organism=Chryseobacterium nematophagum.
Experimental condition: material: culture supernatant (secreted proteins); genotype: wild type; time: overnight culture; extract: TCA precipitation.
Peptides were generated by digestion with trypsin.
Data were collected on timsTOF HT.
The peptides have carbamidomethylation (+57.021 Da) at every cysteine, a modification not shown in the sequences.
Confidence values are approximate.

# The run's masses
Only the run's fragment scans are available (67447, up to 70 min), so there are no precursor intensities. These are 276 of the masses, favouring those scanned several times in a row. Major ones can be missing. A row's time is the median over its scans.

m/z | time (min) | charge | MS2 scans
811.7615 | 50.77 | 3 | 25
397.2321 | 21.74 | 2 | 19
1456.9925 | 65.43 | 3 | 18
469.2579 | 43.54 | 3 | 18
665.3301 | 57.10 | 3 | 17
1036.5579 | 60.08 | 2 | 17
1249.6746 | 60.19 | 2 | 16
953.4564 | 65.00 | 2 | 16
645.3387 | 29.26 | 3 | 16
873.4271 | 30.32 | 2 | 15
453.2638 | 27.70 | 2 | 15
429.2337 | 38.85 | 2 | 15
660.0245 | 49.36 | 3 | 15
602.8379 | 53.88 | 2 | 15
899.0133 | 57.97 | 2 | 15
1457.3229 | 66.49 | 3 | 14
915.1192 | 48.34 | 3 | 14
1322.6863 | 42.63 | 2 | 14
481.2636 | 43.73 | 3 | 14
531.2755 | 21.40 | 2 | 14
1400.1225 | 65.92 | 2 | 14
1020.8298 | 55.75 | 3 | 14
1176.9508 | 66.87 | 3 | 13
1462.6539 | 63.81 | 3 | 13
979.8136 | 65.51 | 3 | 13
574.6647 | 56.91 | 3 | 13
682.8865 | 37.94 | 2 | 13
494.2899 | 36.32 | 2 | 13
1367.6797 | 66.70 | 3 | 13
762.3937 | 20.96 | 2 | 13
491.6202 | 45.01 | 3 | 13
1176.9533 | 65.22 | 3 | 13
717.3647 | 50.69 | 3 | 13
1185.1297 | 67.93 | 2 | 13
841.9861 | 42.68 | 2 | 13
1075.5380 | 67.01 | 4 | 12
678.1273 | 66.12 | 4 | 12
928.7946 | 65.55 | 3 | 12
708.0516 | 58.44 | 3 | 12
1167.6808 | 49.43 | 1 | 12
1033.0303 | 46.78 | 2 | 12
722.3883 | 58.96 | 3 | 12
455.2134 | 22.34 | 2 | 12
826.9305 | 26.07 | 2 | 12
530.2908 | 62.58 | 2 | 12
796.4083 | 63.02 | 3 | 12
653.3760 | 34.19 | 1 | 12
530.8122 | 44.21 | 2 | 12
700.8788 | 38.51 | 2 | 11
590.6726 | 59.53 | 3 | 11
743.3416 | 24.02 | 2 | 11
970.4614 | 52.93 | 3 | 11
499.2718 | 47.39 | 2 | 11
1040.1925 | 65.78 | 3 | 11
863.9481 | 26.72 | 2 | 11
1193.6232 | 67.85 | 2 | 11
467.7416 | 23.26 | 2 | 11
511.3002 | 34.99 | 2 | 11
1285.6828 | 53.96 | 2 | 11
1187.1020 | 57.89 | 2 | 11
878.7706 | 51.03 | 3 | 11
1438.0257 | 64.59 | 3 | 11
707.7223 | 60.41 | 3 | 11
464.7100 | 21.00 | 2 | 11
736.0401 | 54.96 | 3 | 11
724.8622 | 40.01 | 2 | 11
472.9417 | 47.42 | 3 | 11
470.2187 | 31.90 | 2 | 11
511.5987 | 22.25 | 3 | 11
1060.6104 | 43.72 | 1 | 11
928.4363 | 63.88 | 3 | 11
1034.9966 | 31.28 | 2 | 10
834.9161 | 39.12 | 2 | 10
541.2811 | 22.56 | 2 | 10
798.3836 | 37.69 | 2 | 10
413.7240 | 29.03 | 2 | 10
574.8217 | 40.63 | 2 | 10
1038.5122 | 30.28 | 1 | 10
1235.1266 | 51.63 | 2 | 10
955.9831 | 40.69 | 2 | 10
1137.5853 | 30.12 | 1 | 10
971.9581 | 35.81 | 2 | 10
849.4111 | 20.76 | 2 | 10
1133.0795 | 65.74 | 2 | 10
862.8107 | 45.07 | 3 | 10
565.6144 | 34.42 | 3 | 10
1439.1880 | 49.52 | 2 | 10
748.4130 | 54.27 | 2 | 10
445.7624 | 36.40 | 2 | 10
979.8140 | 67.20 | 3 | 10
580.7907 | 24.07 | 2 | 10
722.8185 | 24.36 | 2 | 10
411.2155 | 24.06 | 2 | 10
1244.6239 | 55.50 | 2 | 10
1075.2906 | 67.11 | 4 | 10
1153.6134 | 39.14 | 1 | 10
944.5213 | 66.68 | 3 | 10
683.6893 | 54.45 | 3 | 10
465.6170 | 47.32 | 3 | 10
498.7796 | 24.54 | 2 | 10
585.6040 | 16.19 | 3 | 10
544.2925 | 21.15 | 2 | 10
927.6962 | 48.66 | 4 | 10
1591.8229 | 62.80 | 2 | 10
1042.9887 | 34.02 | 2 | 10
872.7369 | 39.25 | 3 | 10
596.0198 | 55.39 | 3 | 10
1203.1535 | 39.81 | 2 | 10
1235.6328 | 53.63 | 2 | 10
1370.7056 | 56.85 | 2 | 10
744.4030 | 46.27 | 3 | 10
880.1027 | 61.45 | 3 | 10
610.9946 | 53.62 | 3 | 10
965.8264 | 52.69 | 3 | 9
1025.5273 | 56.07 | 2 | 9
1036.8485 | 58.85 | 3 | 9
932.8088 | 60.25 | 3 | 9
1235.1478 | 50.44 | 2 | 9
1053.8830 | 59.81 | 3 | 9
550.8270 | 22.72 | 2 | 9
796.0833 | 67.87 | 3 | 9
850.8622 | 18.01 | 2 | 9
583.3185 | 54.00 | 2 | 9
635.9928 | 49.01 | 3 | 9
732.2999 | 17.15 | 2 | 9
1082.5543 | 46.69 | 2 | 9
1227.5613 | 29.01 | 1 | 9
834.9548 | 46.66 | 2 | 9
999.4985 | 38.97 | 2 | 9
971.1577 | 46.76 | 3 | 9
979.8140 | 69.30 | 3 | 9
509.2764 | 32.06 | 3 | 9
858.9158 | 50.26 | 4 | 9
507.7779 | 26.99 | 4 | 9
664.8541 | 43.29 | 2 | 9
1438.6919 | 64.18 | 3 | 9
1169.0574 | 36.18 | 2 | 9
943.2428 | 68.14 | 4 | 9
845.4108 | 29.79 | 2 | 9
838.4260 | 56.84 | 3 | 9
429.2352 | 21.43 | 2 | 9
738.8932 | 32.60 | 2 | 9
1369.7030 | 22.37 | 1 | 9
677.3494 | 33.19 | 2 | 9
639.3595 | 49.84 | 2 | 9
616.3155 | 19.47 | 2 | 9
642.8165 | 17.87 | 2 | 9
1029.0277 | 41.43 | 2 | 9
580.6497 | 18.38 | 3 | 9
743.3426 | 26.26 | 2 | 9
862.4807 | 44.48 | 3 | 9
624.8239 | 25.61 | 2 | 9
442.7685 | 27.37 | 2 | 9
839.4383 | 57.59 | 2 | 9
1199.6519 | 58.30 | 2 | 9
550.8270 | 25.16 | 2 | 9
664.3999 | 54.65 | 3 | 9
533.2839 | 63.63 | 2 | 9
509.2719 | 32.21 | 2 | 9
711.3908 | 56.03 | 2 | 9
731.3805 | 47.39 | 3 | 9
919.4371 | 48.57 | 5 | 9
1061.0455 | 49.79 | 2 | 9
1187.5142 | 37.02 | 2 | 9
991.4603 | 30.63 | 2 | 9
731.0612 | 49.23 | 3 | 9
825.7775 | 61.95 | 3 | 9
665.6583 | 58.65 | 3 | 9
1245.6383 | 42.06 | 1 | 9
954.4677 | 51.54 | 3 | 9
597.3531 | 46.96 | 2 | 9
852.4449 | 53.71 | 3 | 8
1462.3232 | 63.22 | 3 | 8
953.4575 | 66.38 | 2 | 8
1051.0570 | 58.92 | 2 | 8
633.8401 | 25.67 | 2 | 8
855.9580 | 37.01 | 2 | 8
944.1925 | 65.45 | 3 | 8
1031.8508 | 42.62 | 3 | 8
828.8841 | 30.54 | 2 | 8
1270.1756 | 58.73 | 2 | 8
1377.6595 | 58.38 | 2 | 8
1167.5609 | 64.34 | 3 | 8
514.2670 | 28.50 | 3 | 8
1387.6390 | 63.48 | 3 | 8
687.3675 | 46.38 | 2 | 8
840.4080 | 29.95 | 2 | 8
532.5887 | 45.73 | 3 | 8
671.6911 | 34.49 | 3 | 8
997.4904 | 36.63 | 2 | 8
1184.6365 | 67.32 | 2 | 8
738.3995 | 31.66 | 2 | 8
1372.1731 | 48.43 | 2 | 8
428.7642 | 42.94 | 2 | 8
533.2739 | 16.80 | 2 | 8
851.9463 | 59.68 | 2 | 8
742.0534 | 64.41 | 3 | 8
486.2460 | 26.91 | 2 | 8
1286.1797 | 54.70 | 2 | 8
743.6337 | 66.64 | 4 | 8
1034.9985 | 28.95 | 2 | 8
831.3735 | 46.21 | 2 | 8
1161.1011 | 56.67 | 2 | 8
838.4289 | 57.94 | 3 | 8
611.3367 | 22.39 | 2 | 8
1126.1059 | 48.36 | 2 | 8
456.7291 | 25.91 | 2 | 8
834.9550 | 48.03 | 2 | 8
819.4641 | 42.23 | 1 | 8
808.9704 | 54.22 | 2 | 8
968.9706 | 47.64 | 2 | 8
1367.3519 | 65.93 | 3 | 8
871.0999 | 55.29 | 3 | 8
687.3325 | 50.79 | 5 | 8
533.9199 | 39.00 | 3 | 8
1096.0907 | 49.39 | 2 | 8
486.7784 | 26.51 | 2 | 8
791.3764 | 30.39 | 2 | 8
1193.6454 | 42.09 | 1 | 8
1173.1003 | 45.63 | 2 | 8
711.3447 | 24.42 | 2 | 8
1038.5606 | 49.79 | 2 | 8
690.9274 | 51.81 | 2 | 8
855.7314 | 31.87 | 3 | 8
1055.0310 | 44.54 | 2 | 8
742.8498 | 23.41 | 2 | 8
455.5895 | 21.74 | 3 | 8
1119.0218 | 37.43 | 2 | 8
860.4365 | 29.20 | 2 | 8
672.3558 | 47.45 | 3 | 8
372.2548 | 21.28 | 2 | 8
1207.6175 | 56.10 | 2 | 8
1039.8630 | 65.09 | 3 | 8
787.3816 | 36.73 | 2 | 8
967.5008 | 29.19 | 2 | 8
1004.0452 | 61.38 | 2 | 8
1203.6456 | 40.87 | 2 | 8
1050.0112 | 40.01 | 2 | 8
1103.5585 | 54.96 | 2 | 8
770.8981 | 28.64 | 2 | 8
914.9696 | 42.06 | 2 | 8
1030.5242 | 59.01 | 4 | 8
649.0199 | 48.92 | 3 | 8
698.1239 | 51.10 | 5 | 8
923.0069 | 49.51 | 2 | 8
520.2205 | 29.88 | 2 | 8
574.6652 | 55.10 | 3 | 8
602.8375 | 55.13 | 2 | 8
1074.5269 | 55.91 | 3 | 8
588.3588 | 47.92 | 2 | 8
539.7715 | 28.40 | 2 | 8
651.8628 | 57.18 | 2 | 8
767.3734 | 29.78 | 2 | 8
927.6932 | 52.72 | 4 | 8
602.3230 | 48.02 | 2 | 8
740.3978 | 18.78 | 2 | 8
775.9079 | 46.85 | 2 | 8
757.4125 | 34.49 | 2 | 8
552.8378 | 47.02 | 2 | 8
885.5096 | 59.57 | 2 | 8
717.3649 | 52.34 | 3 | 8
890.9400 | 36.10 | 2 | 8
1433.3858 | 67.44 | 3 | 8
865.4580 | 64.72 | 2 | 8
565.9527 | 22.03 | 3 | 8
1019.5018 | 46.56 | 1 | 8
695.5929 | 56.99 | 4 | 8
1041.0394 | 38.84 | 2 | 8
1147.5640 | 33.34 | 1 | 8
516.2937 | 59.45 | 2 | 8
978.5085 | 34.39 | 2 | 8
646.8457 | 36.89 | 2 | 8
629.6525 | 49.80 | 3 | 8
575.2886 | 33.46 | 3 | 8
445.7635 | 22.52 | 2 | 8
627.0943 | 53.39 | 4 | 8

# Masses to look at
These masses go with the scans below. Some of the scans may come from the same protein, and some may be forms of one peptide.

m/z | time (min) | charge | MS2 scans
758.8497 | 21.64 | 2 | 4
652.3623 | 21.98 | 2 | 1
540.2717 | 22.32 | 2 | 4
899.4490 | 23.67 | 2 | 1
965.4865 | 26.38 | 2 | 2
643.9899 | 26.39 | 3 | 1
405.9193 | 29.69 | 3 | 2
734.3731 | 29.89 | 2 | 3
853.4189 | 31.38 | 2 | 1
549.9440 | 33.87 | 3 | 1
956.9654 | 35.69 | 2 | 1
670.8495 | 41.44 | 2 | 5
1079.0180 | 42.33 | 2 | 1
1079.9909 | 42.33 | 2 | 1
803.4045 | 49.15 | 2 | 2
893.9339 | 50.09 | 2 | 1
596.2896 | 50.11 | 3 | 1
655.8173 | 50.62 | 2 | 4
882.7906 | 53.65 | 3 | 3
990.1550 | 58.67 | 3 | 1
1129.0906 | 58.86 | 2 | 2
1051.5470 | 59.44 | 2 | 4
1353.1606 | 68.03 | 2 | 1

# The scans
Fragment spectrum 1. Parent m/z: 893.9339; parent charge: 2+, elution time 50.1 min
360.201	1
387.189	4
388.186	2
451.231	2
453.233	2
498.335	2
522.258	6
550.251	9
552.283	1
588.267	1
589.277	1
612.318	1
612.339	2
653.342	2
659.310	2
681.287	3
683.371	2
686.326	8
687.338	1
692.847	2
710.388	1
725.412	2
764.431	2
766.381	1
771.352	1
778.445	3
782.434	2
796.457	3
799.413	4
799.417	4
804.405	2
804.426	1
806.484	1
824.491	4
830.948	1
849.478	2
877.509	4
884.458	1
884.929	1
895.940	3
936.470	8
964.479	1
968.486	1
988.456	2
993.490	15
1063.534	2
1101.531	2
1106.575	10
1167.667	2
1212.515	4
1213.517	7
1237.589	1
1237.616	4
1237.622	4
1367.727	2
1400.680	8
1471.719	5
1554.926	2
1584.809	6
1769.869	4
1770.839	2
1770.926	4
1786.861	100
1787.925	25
Assignment: SDIAYMLGHLYYANR
P(correct): 0.99
Peaks accounted for:
360.201 y3
387.189 b4
522.258 a5
550.251 b5
681.287 b6
686.326 y5
799.413 y6
884.929 p-H2O++
936.470 y7
988.456 b9
993.490 y8
1101.531 b10
1106.575 y9
1237.616 y10
1400.680 y11
1471.719 y12
1584.809 y13
1786.861 p

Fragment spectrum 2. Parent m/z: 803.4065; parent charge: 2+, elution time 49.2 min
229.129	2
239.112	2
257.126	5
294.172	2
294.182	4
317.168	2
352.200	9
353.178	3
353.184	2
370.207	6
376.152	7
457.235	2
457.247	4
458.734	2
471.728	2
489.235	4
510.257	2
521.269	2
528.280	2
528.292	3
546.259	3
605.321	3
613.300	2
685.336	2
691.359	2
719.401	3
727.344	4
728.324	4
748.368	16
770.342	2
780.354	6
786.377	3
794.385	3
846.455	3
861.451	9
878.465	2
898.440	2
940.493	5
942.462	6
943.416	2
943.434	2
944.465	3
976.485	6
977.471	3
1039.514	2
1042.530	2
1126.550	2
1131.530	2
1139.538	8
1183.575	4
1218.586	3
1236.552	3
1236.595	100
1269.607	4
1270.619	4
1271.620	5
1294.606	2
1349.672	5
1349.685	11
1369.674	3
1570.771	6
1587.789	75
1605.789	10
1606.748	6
Assignment: QQLPYDLGYAYFK
P(correct): 0.99
Peaks accounted for:
229.129 a2
239.112 b2-H2O
257.126 b2
294.182 y2
352.200 b3-H2O
353.184 b3-NH3
370.207 b3
376.152 internal PYD
457.247 y3
489.235 internal LPYD
528.280 y4
546.259 internal PYDLG
613.300 b5-NH3
727.344 b6-H2O
728.324 b6-NH3
748.368 y6
794.385 p-H2O++
861.451 y7
898.440 b8-NH3
976.485 y8
1131.530 b10-H2O
1139.538 y9
1218.586 y10-H2O
1236.595 y10
1294.606 b11-H2O
1349.672 y11
1605.789 p

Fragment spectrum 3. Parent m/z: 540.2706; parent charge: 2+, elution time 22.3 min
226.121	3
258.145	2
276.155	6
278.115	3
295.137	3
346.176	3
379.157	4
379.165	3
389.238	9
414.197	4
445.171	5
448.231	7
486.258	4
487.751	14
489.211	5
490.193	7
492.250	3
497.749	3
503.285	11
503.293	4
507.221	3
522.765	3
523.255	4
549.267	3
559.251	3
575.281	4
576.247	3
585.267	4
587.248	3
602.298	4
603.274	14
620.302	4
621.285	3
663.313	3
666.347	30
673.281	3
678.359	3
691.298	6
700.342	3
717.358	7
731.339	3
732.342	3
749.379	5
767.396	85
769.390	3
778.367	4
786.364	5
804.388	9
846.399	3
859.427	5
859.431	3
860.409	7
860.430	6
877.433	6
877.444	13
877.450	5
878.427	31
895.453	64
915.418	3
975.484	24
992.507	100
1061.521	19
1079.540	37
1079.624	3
Assignment: SPQTYNIEK
P(correct): 0.99
Peaks accounted for:
226.121 internal PQ
258.145 y2-H2O
276.155 y2
278.115 internal YN
295.137 b3-H2O
389.238 y3
414.197 b4
448.231 y7++
486.258 y4-NH3
487.751 y8-H2O++
503.285 y4
507.221 internal QTYN
559.251 b5-H2O
663.313 a6
666.347 y5
691.298 b6
717.358 internal PQTYNI
749.379 y6-H2O
767.396 y6
804.388 b7
877.444 y7-H2O
878.427 y7-NH3
895.453 y7
915.418 b8-H2O
975.484 y8-NH3
992.507 y8
1079.540 p

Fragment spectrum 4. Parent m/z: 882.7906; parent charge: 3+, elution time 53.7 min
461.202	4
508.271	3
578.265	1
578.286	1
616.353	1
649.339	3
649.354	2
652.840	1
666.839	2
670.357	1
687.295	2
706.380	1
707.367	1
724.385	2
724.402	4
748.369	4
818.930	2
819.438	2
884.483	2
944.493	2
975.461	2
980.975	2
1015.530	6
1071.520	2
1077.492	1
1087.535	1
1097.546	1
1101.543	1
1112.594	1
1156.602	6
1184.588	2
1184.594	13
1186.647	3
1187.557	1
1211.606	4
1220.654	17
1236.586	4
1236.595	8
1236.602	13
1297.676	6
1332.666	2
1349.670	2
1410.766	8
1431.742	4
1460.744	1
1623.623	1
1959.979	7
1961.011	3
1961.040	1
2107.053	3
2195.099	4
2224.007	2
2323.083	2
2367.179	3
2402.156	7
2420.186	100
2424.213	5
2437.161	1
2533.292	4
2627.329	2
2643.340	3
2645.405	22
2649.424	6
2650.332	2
Against scan 2, this peptide measures about 1040.55 Da heavier. Shared peaks include that scan's y6, y10 and y11. Shifted by that mass: that scan's b2 to 1297.676 (b11 here), b3 to 1410.766 (b12 here).
Assignment: LLPESFPEKQQLPYDLGYAYFK
P(correct): 0.90
Peaks accounted for:
461.202 internal PESF
649.339 b11++
666.839 y11-NH3++
687.295 internal PESFPE
724.402 internal PEKQQL
748.369 y6
1097.546 y18++
1236.595 y10
1297.676 b11
1332.666 y11-NH3
1349.670 y11
1410.766 b12
1959.979 y16
2107.053 y17
2402.156 y20-H2O
2420.186 y20
2533.292 y21

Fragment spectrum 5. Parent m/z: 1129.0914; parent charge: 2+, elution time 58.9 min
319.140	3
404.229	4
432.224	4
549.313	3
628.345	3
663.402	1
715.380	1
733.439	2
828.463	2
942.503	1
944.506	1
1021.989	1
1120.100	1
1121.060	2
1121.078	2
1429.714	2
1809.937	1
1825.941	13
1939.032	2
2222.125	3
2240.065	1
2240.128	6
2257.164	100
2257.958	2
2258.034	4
Assignment: FGNIPVSLNSGSTSYAINLFR
P(correct): 0.90
Peaks accounted for:
319.140 b3
404.229 a4
432.224 b4
549.313 y4
628.345 b6
715.380 b7
733.439 y6
828.463 b8
942.503 b9
1429.714 y13
1825.941 y17
1939.032 y18
2257.164 p

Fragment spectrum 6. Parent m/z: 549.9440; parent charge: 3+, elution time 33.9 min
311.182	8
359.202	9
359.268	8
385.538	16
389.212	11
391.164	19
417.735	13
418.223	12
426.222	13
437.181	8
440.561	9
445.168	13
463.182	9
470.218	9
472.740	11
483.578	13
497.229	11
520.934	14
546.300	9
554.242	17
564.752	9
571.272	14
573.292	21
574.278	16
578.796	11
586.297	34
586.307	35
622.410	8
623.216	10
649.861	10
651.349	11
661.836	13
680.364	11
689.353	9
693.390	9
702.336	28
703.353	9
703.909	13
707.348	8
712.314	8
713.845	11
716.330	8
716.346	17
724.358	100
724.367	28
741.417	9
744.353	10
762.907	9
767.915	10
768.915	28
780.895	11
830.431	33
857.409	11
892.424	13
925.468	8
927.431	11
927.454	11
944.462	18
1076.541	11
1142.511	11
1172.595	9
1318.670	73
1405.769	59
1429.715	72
Assignment: SLEFNINKEFHNR
P(correct): 0.99
Peaks accounted for:
391.164 internal EFN
426.222 y3
472.740 y7++
520.934 y12+++
573.292 y4
586.297 y9++
702.336 y5
724.358 y11++
780.895 y12++
830.431 y6
927.454 y7-NH3
944.462 y7
1318.670 y10
1429.715 y11-H2O

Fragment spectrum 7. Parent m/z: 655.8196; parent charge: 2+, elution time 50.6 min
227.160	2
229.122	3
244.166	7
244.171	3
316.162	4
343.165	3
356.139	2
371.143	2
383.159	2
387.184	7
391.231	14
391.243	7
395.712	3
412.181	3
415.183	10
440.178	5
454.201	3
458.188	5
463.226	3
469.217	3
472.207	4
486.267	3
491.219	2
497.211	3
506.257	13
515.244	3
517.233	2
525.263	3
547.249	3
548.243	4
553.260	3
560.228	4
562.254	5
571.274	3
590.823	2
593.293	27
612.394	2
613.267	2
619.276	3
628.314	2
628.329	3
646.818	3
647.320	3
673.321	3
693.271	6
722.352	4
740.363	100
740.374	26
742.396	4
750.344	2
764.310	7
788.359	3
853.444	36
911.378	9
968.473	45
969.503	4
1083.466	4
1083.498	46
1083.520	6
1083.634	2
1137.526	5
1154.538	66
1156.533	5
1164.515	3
Assignment: GVADDLFSDFPK
P(correct): 0.99
Peaks accounted for:
244.166 y2
343.165 b4
391.231 y3
415.183 internal ADDL
440.178 b5-H2O
458.188 b5
506.257 y4
553.260 b6-H2O
571.274 b6
593.293 y5
646.818 p-H2O++
647.320 p-H2O++ iso1
722.352 y6-H2O
740.363 y6
853.444 y7
968.473 y8
1083.498 y9
1137.526 y10-NH3
1154.538 y10
1164.515 b11

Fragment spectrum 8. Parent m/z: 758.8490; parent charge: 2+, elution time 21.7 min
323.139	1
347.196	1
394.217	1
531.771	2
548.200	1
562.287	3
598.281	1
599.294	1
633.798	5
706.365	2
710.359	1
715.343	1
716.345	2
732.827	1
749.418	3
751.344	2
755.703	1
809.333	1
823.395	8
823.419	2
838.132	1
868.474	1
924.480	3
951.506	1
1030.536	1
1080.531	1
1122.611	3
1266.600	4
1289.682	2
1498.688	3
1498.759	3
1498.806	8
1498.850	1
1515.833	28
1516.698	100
Assignment: SYADEKNFSQAEK
P(correct): 0.90
Peaks accounted for:
347.196 y3
531.771 y9-H2O++
548.200 b5-H2O
562.287 y5
598.281 y10++
633.798 y11++
715.343 y12++
823.395 y7
951.506 y8
1080.531 y9
1266.600 y11
1516.698 p

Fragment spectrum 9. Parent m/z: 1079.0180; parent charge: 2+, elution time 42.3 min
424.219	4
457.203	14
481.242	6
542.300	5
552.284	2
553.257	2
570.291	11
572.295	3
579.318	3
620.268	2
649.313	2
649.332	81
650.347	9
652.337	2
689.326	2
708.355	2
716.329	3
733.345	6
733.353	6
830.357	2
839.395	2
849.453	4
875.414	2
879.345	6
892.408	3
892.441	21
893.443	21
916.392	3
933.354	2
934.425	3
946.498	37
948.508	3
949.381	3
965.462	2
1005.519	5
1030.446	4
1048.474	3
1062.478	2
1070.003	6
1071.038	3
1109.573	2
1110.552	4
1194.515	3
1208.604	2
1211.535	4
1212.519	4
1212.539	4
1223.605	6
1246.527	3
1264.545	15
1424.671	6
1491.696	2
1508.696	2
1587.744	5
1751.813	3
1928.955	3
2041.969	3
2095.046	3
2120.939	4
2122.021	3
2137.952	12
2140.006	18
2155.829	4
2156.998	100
Assignment: NNIDIYNSNYPSLPAGYGGK
P(correct): 0.99
Peaks accounted for:
424.219 y4
457.203 b4
481.242 y5
552.284 y6
553.257 b5-NH3
570.291 b5
649.332 y7
716.329 b6-NH3
733.353 b6
830.357 b7-NH3
849.453 y9
934.425 b8
946.498 y10
1030.446 b9-H2O
1048.474 b9
1070.003 p-H2O++
1109.573 y11
1194.515 b10-NH3
1211.535 b10
1212.539 b10 iso1
1223.605 y12
1424.671 y14
1491.696 b13-NH3
1508.696 b13
1587.744 y15
1928.955 y18

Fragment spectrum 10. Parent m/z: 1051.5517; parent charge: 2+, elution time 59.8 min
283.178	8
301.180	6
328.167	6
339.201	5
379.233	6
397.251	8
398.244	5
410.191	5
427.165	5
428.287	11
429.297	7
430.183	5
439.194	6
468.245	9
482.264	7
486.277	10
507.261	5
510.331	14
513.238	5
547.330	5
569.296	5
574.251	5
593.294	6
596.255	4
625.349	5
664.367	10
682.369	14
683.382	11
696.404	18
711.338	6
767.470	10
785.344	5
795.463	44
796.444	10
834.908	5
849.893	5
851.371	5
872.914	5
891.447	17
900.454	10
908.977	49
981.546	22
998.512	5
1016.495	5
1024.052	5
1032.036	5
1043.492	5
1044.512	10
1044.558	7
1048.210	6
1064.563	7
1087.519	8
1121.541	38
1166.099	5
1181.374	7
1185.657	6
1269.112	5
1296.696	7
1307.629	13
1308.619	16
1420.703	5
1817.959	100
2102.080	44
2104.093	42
Assignment: DGIPVSIIWGYN[+0.9840]Q[+0.9840]TQPIAK
P(correct): 0.30
Next best: DGIPVSIIWGYNQ[+0.9840]TQ[+0.9840]PIAK (confidence 0.25); DGIPVSIIWGYN[+0.9840]QTQ[+0.9840]PIAK (confidence 0.20)
Localization is not certain.
Peaks accounted for (best match):
339.201 internal QPI
428.287 y4
482.264 b5
510.331 internal PVSII
569.296 b6
664.367 b7-H2O
682.369 b7
696.404 internal PVSIIW
767.470 a8
795.463 b8
900.454 y16-NH3++
908.977 y16++
981.546 b9
1121.541 y10
1307.629 y11
1420.703 y12
2102.080 p

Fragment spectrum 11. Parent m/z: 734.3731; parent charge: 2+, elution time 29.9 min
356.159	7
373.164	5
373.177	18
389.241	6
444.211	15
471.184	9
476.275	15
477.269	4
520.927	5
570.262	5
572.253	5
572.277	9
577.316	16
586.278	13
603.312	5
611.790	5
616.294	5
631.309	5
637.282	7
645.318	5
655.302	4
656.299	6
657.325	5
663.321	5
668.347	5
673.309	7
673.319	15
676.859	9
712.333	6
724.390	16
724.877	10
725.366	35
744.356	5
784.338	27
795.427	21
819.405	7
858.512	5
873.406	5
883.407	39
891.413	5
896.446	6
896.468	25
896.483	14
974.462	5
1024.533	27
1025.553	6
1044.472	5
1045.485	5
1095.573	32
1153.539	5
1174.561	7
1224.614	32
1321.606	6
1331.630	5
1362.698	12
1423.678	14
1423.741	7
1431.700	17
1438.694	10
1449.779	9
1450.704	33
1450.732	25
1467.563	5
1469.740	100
Assignment: DKEAQTAFTSLEK
P(correct): 0.99
Peaks accounted for:
373.177 b3
389.241 y3
444.211 b4
476.275 y4
577.316 y5
645.318 a6
655.302 b6-H2O
668.347 y12-NH3++
673.319 b6
676.859 y12++
724.390 y6
725.366 p-H2O++
744.356 b7
795.427 y7
873.406 b8-H2O
896.468 y8
974.462 b9-H2O
1024.533 y9
1095.573 y10
1224.614 y11

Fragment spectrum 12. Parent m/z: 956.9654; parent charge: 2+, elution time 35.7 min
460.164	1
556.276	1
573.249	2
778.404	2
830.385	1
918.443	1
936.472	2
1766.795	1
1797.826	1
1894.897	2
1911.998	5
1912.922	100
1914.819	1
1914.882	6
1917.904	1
Assignment: SDEQIKEFGTPELYEK
P(correct): 0.90
Peaks accounted for:
460.164 b4
573.249 b5
778.404 y6
830.385 b7
918.443 y8-H2O
936.472 y8
1766.795 b15

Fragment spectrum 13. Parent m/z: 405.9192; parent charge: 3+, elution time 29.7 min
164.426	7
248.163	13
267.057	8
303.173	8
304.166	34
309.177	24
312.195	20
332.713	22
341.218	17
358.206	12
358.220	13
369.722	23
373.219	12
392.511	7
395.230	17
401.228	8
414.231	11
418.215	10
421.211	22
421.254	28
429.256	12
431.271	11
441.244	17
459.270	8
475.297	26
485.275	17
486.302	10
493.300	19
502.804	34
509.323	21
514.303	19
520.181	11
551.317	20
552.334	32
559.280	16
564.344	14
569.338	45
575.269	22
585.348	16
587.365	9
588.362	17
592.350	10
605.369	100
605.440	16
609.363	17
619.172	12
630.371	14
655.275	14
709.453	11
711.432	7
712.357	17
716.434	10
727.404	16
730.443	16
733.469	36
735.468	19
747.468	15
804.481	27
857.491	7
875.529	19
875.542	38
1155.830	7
Assignment: IVQAAKPLFTK
P(correct): 0.99
Peaks accounted for:
248.163 y2
341.218 b3
395.230 y3
493.300 y9-H2O++
587.365 y5-H2O
605.369 y5
716.434 y6-NH3
733.469 y6
875.529 y8

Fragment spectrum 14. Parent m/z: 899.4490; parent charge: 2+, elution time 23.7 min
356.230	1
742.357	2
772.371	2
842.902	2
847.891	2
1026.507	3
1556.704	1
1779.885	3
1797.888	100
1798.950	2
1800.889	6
Assignment: LKNTDAEGNITETTYK
P(correct): 0.90
Peaks accounted for:
356.230 b3
742.357 y6
772.371 b7
842.902 y15++
1026.507 y9
1556.704 y14
1797.888 p

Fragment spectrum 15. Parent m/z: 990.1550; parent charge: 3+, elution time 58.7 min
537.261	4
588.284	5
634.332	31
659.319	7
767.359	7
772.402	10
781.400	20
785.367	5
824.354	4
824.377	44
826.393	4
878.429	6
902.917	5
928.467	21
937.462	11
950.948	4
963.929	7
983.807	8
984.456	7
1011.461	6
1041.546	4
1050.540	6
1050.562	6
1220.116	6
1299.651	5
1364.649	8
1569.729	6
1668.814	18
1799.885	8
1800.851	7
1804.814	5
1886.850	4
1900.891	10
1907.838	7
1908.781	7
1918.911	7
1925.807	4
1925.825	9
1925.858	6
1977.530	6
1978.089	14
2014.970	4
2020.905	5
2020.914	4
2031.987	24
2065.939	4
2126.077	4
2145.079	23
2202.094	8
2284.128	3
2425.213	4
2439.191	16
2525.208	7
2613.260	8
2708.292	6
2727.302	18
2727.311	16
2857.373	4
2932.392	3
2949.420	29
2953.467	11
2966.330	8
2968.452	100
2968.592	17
Assignment: LQNSSPDIDKVDQEVSYLLGTEEFNK
P(correct): 0.90
Peaks accounted for:
537.261 y4
767.359 y6
785.367 b14++
824.377 y7
826.393 b15-NH3++
878.429 b16++
937.462 y8
950.948 b17-H2O++
1050.540 y9
1220.116 y21++
1569.729 b14
1668.814 b15
1900.891 b17-H2O
1918.911 b17
2014.970 b18-NH3
2031.987 b18
2145.079 b19
2202.094 b20
2439.191 y21
2613.260 y23
2708.292 b24
2727.302 y24
2968.452 p

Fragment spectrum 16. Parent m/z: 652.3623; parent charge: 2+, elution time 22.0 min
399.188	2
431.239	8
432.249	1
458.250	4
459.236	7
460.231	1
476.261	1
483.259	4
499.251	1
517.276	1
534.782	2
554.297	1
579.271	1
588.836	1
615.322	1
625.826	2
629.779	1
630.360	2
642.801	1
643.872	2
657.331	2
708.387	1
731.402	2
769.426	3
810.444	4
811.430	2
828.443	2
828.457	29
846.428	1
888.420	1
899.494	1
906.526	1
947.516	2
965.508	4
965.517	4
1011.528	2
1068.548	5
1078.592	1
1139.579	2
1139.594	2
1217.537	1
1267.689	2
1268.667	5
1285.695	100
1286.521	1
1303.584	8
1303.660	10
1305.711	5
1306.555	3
Assignment: QPLHPTLQNGAK
P(correct): 0.99
Peaks accounted for:
458.250 b8++
459.236 b4-NH3
476.261 b4
483.259 y9++
517.276 y5
534.782 b10-H2O++
554.297 internal PTLQN
630.360 y6
657.331 b6-NH3
731.402 y7
769.426 b7-H2O
810.444 y8-H2O
811.430 y8-NH3
828.457 y8
947.516 y9-H2O
965.517 y9
1011.528 b9-H2O
1068.548 b10-H2O
1078.592 y10
1139.594 b11-H2O

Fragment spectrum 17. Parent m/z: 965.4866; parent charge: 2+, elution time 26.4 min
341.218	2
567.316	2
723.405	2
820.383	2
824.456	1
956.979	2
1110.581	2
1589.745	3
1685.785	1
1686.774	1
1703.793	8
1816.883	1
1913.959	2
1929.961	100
Assignment: IINYSNDGTQTGVKEYK
P(correct): 0.90
Peaks accounted for:
341.218 b3
567.316 y4
723.405 y6
820.383 b7
824.456 y7
956.979 p-NH3++
1110.581 y10
1589.745 y14
1685.785 y15-H2O
1686.774 y15-NH3
1703.793 y15
1816.883 y16
1929.961 p

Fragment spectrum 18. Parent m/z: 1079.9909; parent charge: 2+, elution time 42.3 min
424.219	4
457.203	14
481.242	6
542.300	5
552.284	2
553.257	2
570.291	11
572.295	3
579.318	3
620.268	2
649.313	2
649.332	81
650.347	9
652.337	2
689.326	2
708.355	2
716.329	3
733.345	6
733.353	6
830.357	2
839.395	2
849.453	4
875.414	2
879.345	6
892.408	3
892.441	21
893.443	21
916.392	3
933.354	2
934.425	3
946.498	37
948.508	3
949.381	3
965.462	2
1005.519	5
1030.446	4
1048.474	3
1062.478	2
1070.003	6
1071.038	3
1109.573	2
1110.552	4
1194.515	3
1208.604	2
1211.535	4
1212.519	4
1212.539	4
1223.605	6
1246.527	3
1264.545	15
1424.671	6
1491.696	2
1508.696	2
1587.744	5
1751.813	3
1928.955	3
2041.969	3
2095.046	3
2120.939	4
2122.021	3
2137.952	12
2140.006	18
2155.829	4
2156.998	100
Assignment: N[+0.9840]NIDIYNSNYPSLPAGYGGK with an M+1 precursor
P(correct): 0.45
Next best: NN[+0.9840]IDIYNSNYPSLPAGYGGK with an M+1 precursor (confidence 0.45)
Peaks accounted for (best match):
424.219 y4
481.242 y5
552.284 y6
553.257 b5-H2O
649.332 y7
716.329 b6-H2O
830.357 b7-H2O
849.453 y9
946.498 y10
1109.573 y11
1194.515 b10-H2O
1212.519 b10
1223.605 y12
1424.671 y14
1491.696 b13-H2O
1587.744 y15
1928.955 y18

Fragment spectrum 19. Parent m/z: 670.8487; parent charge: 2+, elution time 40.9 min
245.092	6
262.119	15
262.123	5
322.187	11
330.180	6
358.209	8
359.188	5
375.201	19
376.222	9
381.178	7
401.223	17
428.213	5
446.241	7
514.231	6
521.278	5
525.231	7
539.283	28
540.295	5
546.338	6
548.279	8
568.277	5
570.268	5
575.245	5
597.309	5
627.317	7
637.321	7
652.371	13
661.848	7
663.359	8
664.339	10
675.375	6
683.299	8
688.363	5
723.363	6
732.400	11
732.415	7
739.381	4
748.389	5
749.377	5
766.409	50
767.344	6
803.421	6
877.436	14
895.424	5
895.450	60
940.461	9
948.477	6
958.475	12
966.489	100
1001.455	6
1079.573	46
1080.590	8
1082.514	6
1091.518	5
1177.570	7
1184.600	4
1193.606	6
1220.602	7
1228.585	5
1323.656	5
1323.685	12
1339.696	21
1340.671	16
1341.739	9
Assignment: FNLAENLYQTK
P(correct): 0.99
Peaks accounted for:
245.092 b2-NH3
262.119 b2
358.209 y3-H2O
359.188 y3-NH3
375.201 b3
376.222 y3
428.213 internal NLAE
446.241 b4
521.278 y4-H2O
539.283 y4
540.295 y9++
597.309 y10++
652.371 y5
661.848 p-H2O++
748.389 y6-H2O
749.377 y6-NH3
766.409 y6
877.436 y7-H2O
895.450 y7
948.477 y8-H2O
966.489 y8
1079.573 y9
1177.570 b10-NH3
1193.606 y10

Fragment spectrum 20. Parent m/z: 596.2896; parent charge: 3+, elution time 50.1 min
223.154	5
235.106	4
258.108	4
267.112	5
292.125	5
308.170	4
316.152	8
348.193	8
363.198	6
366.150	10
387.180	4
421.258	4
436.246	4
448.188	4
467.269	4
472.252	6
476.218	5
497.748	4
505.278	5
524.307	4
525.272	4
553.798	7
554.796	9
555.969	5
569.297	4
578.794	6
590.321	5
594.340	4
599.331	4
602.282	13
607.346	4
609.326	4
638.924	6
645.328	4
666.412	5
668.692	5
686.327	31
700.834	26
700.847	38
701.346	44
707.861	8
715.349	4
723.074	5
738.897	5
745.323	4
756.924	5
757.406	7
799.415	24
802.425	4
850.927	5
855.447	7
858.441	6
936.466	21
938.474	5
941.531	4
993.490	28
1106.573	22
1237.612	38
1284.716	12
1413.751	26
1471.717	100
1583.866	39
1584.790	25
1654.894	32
Same neutral mass as scan 1, at another charge and at about the same time. Shared peaks include that scan's y5, y6, y7, y8, y9, y10, y12 and y13.
Assignment: SDIAYMLGHLYYANR
P(correct): 0.99
Peaks accounted for:
235.106 internal AY
308.170 internal LGH
316.152 b3
348.193 internal IAY
366.150 internal AYM
387.180 b4
421.258 internal LGHL
553.798 y9++
686.327 y5
700.847 y11++
701.346 y11++ iso1
799.415 y6
936.466 y7
993.490 y8
1106.573 y9
1237.612 y10
1471.717 y12
1584.790 y13

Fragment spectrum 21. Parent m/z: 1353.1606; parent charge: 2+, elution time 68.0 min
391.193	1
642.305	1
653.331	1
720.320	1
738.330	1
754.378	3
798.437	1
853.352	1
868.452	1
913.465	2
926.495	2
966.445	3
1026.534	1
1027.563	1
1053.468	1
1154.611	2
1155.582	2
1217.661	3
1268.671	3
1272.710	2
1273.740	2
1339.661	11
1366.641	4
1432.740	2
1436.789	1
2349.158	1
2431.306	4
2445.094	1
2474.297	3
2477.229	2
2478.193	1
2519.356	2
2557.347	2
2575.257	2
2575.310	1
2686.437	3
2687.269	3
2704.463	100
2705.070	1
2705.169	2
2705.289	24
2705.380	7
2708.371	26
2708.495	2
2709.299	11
Assignment: SSTTDFVDISEAIPNNFLTYVTDR
P(correct): 0.90
Peaks accounted for:
391.193 y3
653.331 y5
720.320 b7-H2O
738.330 b7
754.378 y6
853.352 b8
966.445 b9
1053.468 b10
1339.661 y11
1366.641 b13
2705.289 p
Apparently also in the isolation window: LASPSTQLDIQIYPNPVTEILYVK [z=2] - b8 798.437, b9 913.465, b11 1154.611, y21 2431.306

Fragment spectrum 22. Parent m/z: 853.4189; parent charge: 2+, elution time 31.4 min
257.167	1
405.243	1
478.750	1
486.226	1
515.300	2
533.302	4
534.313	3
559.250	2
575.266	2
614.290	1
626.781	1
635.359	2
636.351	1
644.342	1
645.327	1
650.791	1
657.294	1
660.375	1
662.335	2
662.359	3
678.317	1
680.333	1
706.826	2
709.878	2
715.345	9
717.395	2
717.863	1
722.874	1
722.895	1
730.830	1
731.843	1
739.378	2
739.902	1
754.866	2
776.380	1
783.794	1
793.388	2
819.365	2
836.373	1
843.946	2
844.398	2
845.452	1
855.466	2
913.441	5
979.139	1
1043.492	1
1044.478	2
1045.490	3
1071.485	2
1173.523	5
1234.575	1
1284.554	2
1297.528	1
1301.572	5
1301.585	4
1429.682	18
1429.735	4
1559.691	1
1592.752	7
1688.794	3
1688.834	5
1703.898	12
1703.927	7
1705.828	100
Assignment: LYKQEMYDQNFVK
P(correct): 0.99
Peaks accounted for:
405.243 b3
515.300 b4-H2O
533.302 b4
635.359 y5
644.342 b5-H2O
645.327 b5-NH3
657.294 b10++
662.359 b5
706.826 y11-NH3++
715.345 y11++
730.830 b11++
776.380 b6-NH3
793.388 b6
844.398 p-H2O++
913.441 y7
1043.492 a8
1044.478 y8
1071.485 b8
1173.523 y9
1284.554 y10-NH3
1301.585 y10
1429.682 y11
1559.691 b12
1592.752 y12
1705.828 p

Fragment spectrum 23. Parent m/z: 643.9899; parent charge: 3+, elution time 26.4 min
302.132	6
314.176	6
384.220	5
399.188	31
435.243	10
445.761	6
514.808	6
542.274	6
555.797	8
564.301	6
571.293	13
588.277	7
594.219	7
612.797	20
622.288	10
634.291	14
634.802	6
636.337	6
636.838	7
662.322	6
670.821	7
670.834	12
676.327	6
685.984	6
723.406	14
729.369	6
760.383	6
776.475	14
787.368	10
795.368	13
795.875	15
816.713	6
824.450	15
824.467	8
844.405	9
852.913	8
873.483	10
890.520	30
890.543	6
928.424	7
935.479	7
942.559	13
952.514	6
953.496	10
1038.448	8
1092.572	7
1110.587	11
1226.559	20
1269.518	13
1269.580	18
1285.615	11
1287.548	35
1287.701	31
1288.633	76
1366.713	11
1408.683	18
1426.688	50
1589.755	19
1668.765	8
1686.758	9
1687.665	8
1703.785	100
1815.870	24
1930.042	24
The same neutral mass as scan 17, in a different charge state and at about the same time. Shared peaks include that scan's y6, y7, y10, y14 and y15.
Assignment: IINYSNDGTQTGVKEYK
P(correct): 0.90
Peaks accounted for:
555.797 y10++
723.406 y6
795.368 y14++
795.875 y14++ iso1
824.450 y7
935.479 y8-NH3
952.514 y8
1092.572 y10-H2O
1110.587 y10
1408.683 y13-H2O
1426.688 y13
1589.755 y14
1686.758 y15-NH3
1703.785 y15

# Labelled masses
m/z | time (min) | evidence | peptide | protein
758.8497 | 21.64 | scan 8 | SYADEKNFSQAEK | bamD
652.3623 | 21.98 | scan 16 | QPLHPTLQNGAK | a variant or close relative of RHS repeat protein (A0A3M7L862)
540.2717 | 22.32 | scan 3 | SPQTYNIEK | RHS repeat protein (A0A3M7L862)
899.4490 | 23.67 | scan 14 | LKNTDAEGNITETTYK | a variant or close relative of RHS repeat protein (A0A3M7L862)
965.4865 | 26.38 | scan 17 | IINYSNDGTQTGVKEYK | a variant or close relative of RHS repeat protein (A0A3M7L862)
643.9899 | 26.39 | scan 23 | IINYSNDGTQTGVKEYK | a variant or close relative of RHS repeat protein (A0A3M7L862)
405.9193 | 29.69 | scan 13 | IVQAAKPLFTK | bamD
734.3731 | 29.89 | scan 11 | DKEAQTAFTSLEK | bamD
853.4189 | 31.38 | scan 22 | LYKQEMYDQNFVK | a variant or close relative of RHS repeat protein (A0A3M7L862)
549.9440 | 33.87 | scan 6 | SLEFNINKEFHNR | bamD
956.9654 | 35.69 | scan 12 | SDEQIKEFGTPELYEK | Carboxypeptidase Q (A0A3M7L6Q3)
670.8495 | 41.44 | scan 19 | FNLAENLYQTK | bamD
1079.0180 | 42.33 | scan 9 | NNIDIYNSNYPSLPAGYGGK | a variant or close relative of RHS repeat protein (A0A3M7L862)
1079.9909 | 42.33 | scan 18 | N[+0.9840]NIDIYNSNYPSLPAGYGGK with an M+1 precursor (uncertain) | a variant or close relative of RHS repeat protein (A0A3M7L862)
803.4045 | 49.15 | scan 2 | QQLPYDLGYAYFK | bamD
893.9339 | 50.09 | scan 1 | SDIAYMLGHLYYANR | bamD
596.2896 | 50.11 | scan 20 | SDIAYMLGHLYYANR | bamD
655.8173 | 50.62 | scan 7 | GVADDLFSDFPK | a variant or close relative of RHS repeat protein (A0A3M7L862)
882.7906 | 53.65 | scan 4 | LLPESFPEKQQLPYDLGYAYFK | bamD
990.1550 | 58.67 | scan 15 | LQNSSPDIDKVDQEVSYLLGTEEFNK | bamD
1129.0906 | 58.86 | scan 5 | FGNIPVSLNSGSTSYAINLFR | a variant or close relative of RHS repeat protein (A0A3M7L862)
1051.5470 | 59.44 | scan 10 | DGIPVSIIWGYN[+0.9840]Q[+0.9840]TQPIAK (only a guess) | a variant or close relative of RHS repeat protein (A0A3M7L862), if the peptide is right
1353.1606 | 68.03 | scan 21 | SSTTDFVDISEAIPNNFLTYVTDR | a variant or close relative of RHS repeat protein (A0A3M7L862)

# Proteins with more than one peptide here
- Scans 1, 2, 4, 6, 8, 11, 13, 15, 19 and 20: 9 peptides of Outer membrane protein assembly factor BamD (bamD, A0A3M7L8W8). These scans cover residues 34-44, 178-192, 420-445, 458-470, 495-516, 684-694, 835-847 and 880-892 of its 987 residues.
- Scans 3, 5, 7, 9, 14, 16, 17, 18, 21, 22 and 23: 9 peptides of RHS repeat protein (D1632_15390, A0A3M7L862) or of its close relatives. Scan 10 may belong here too.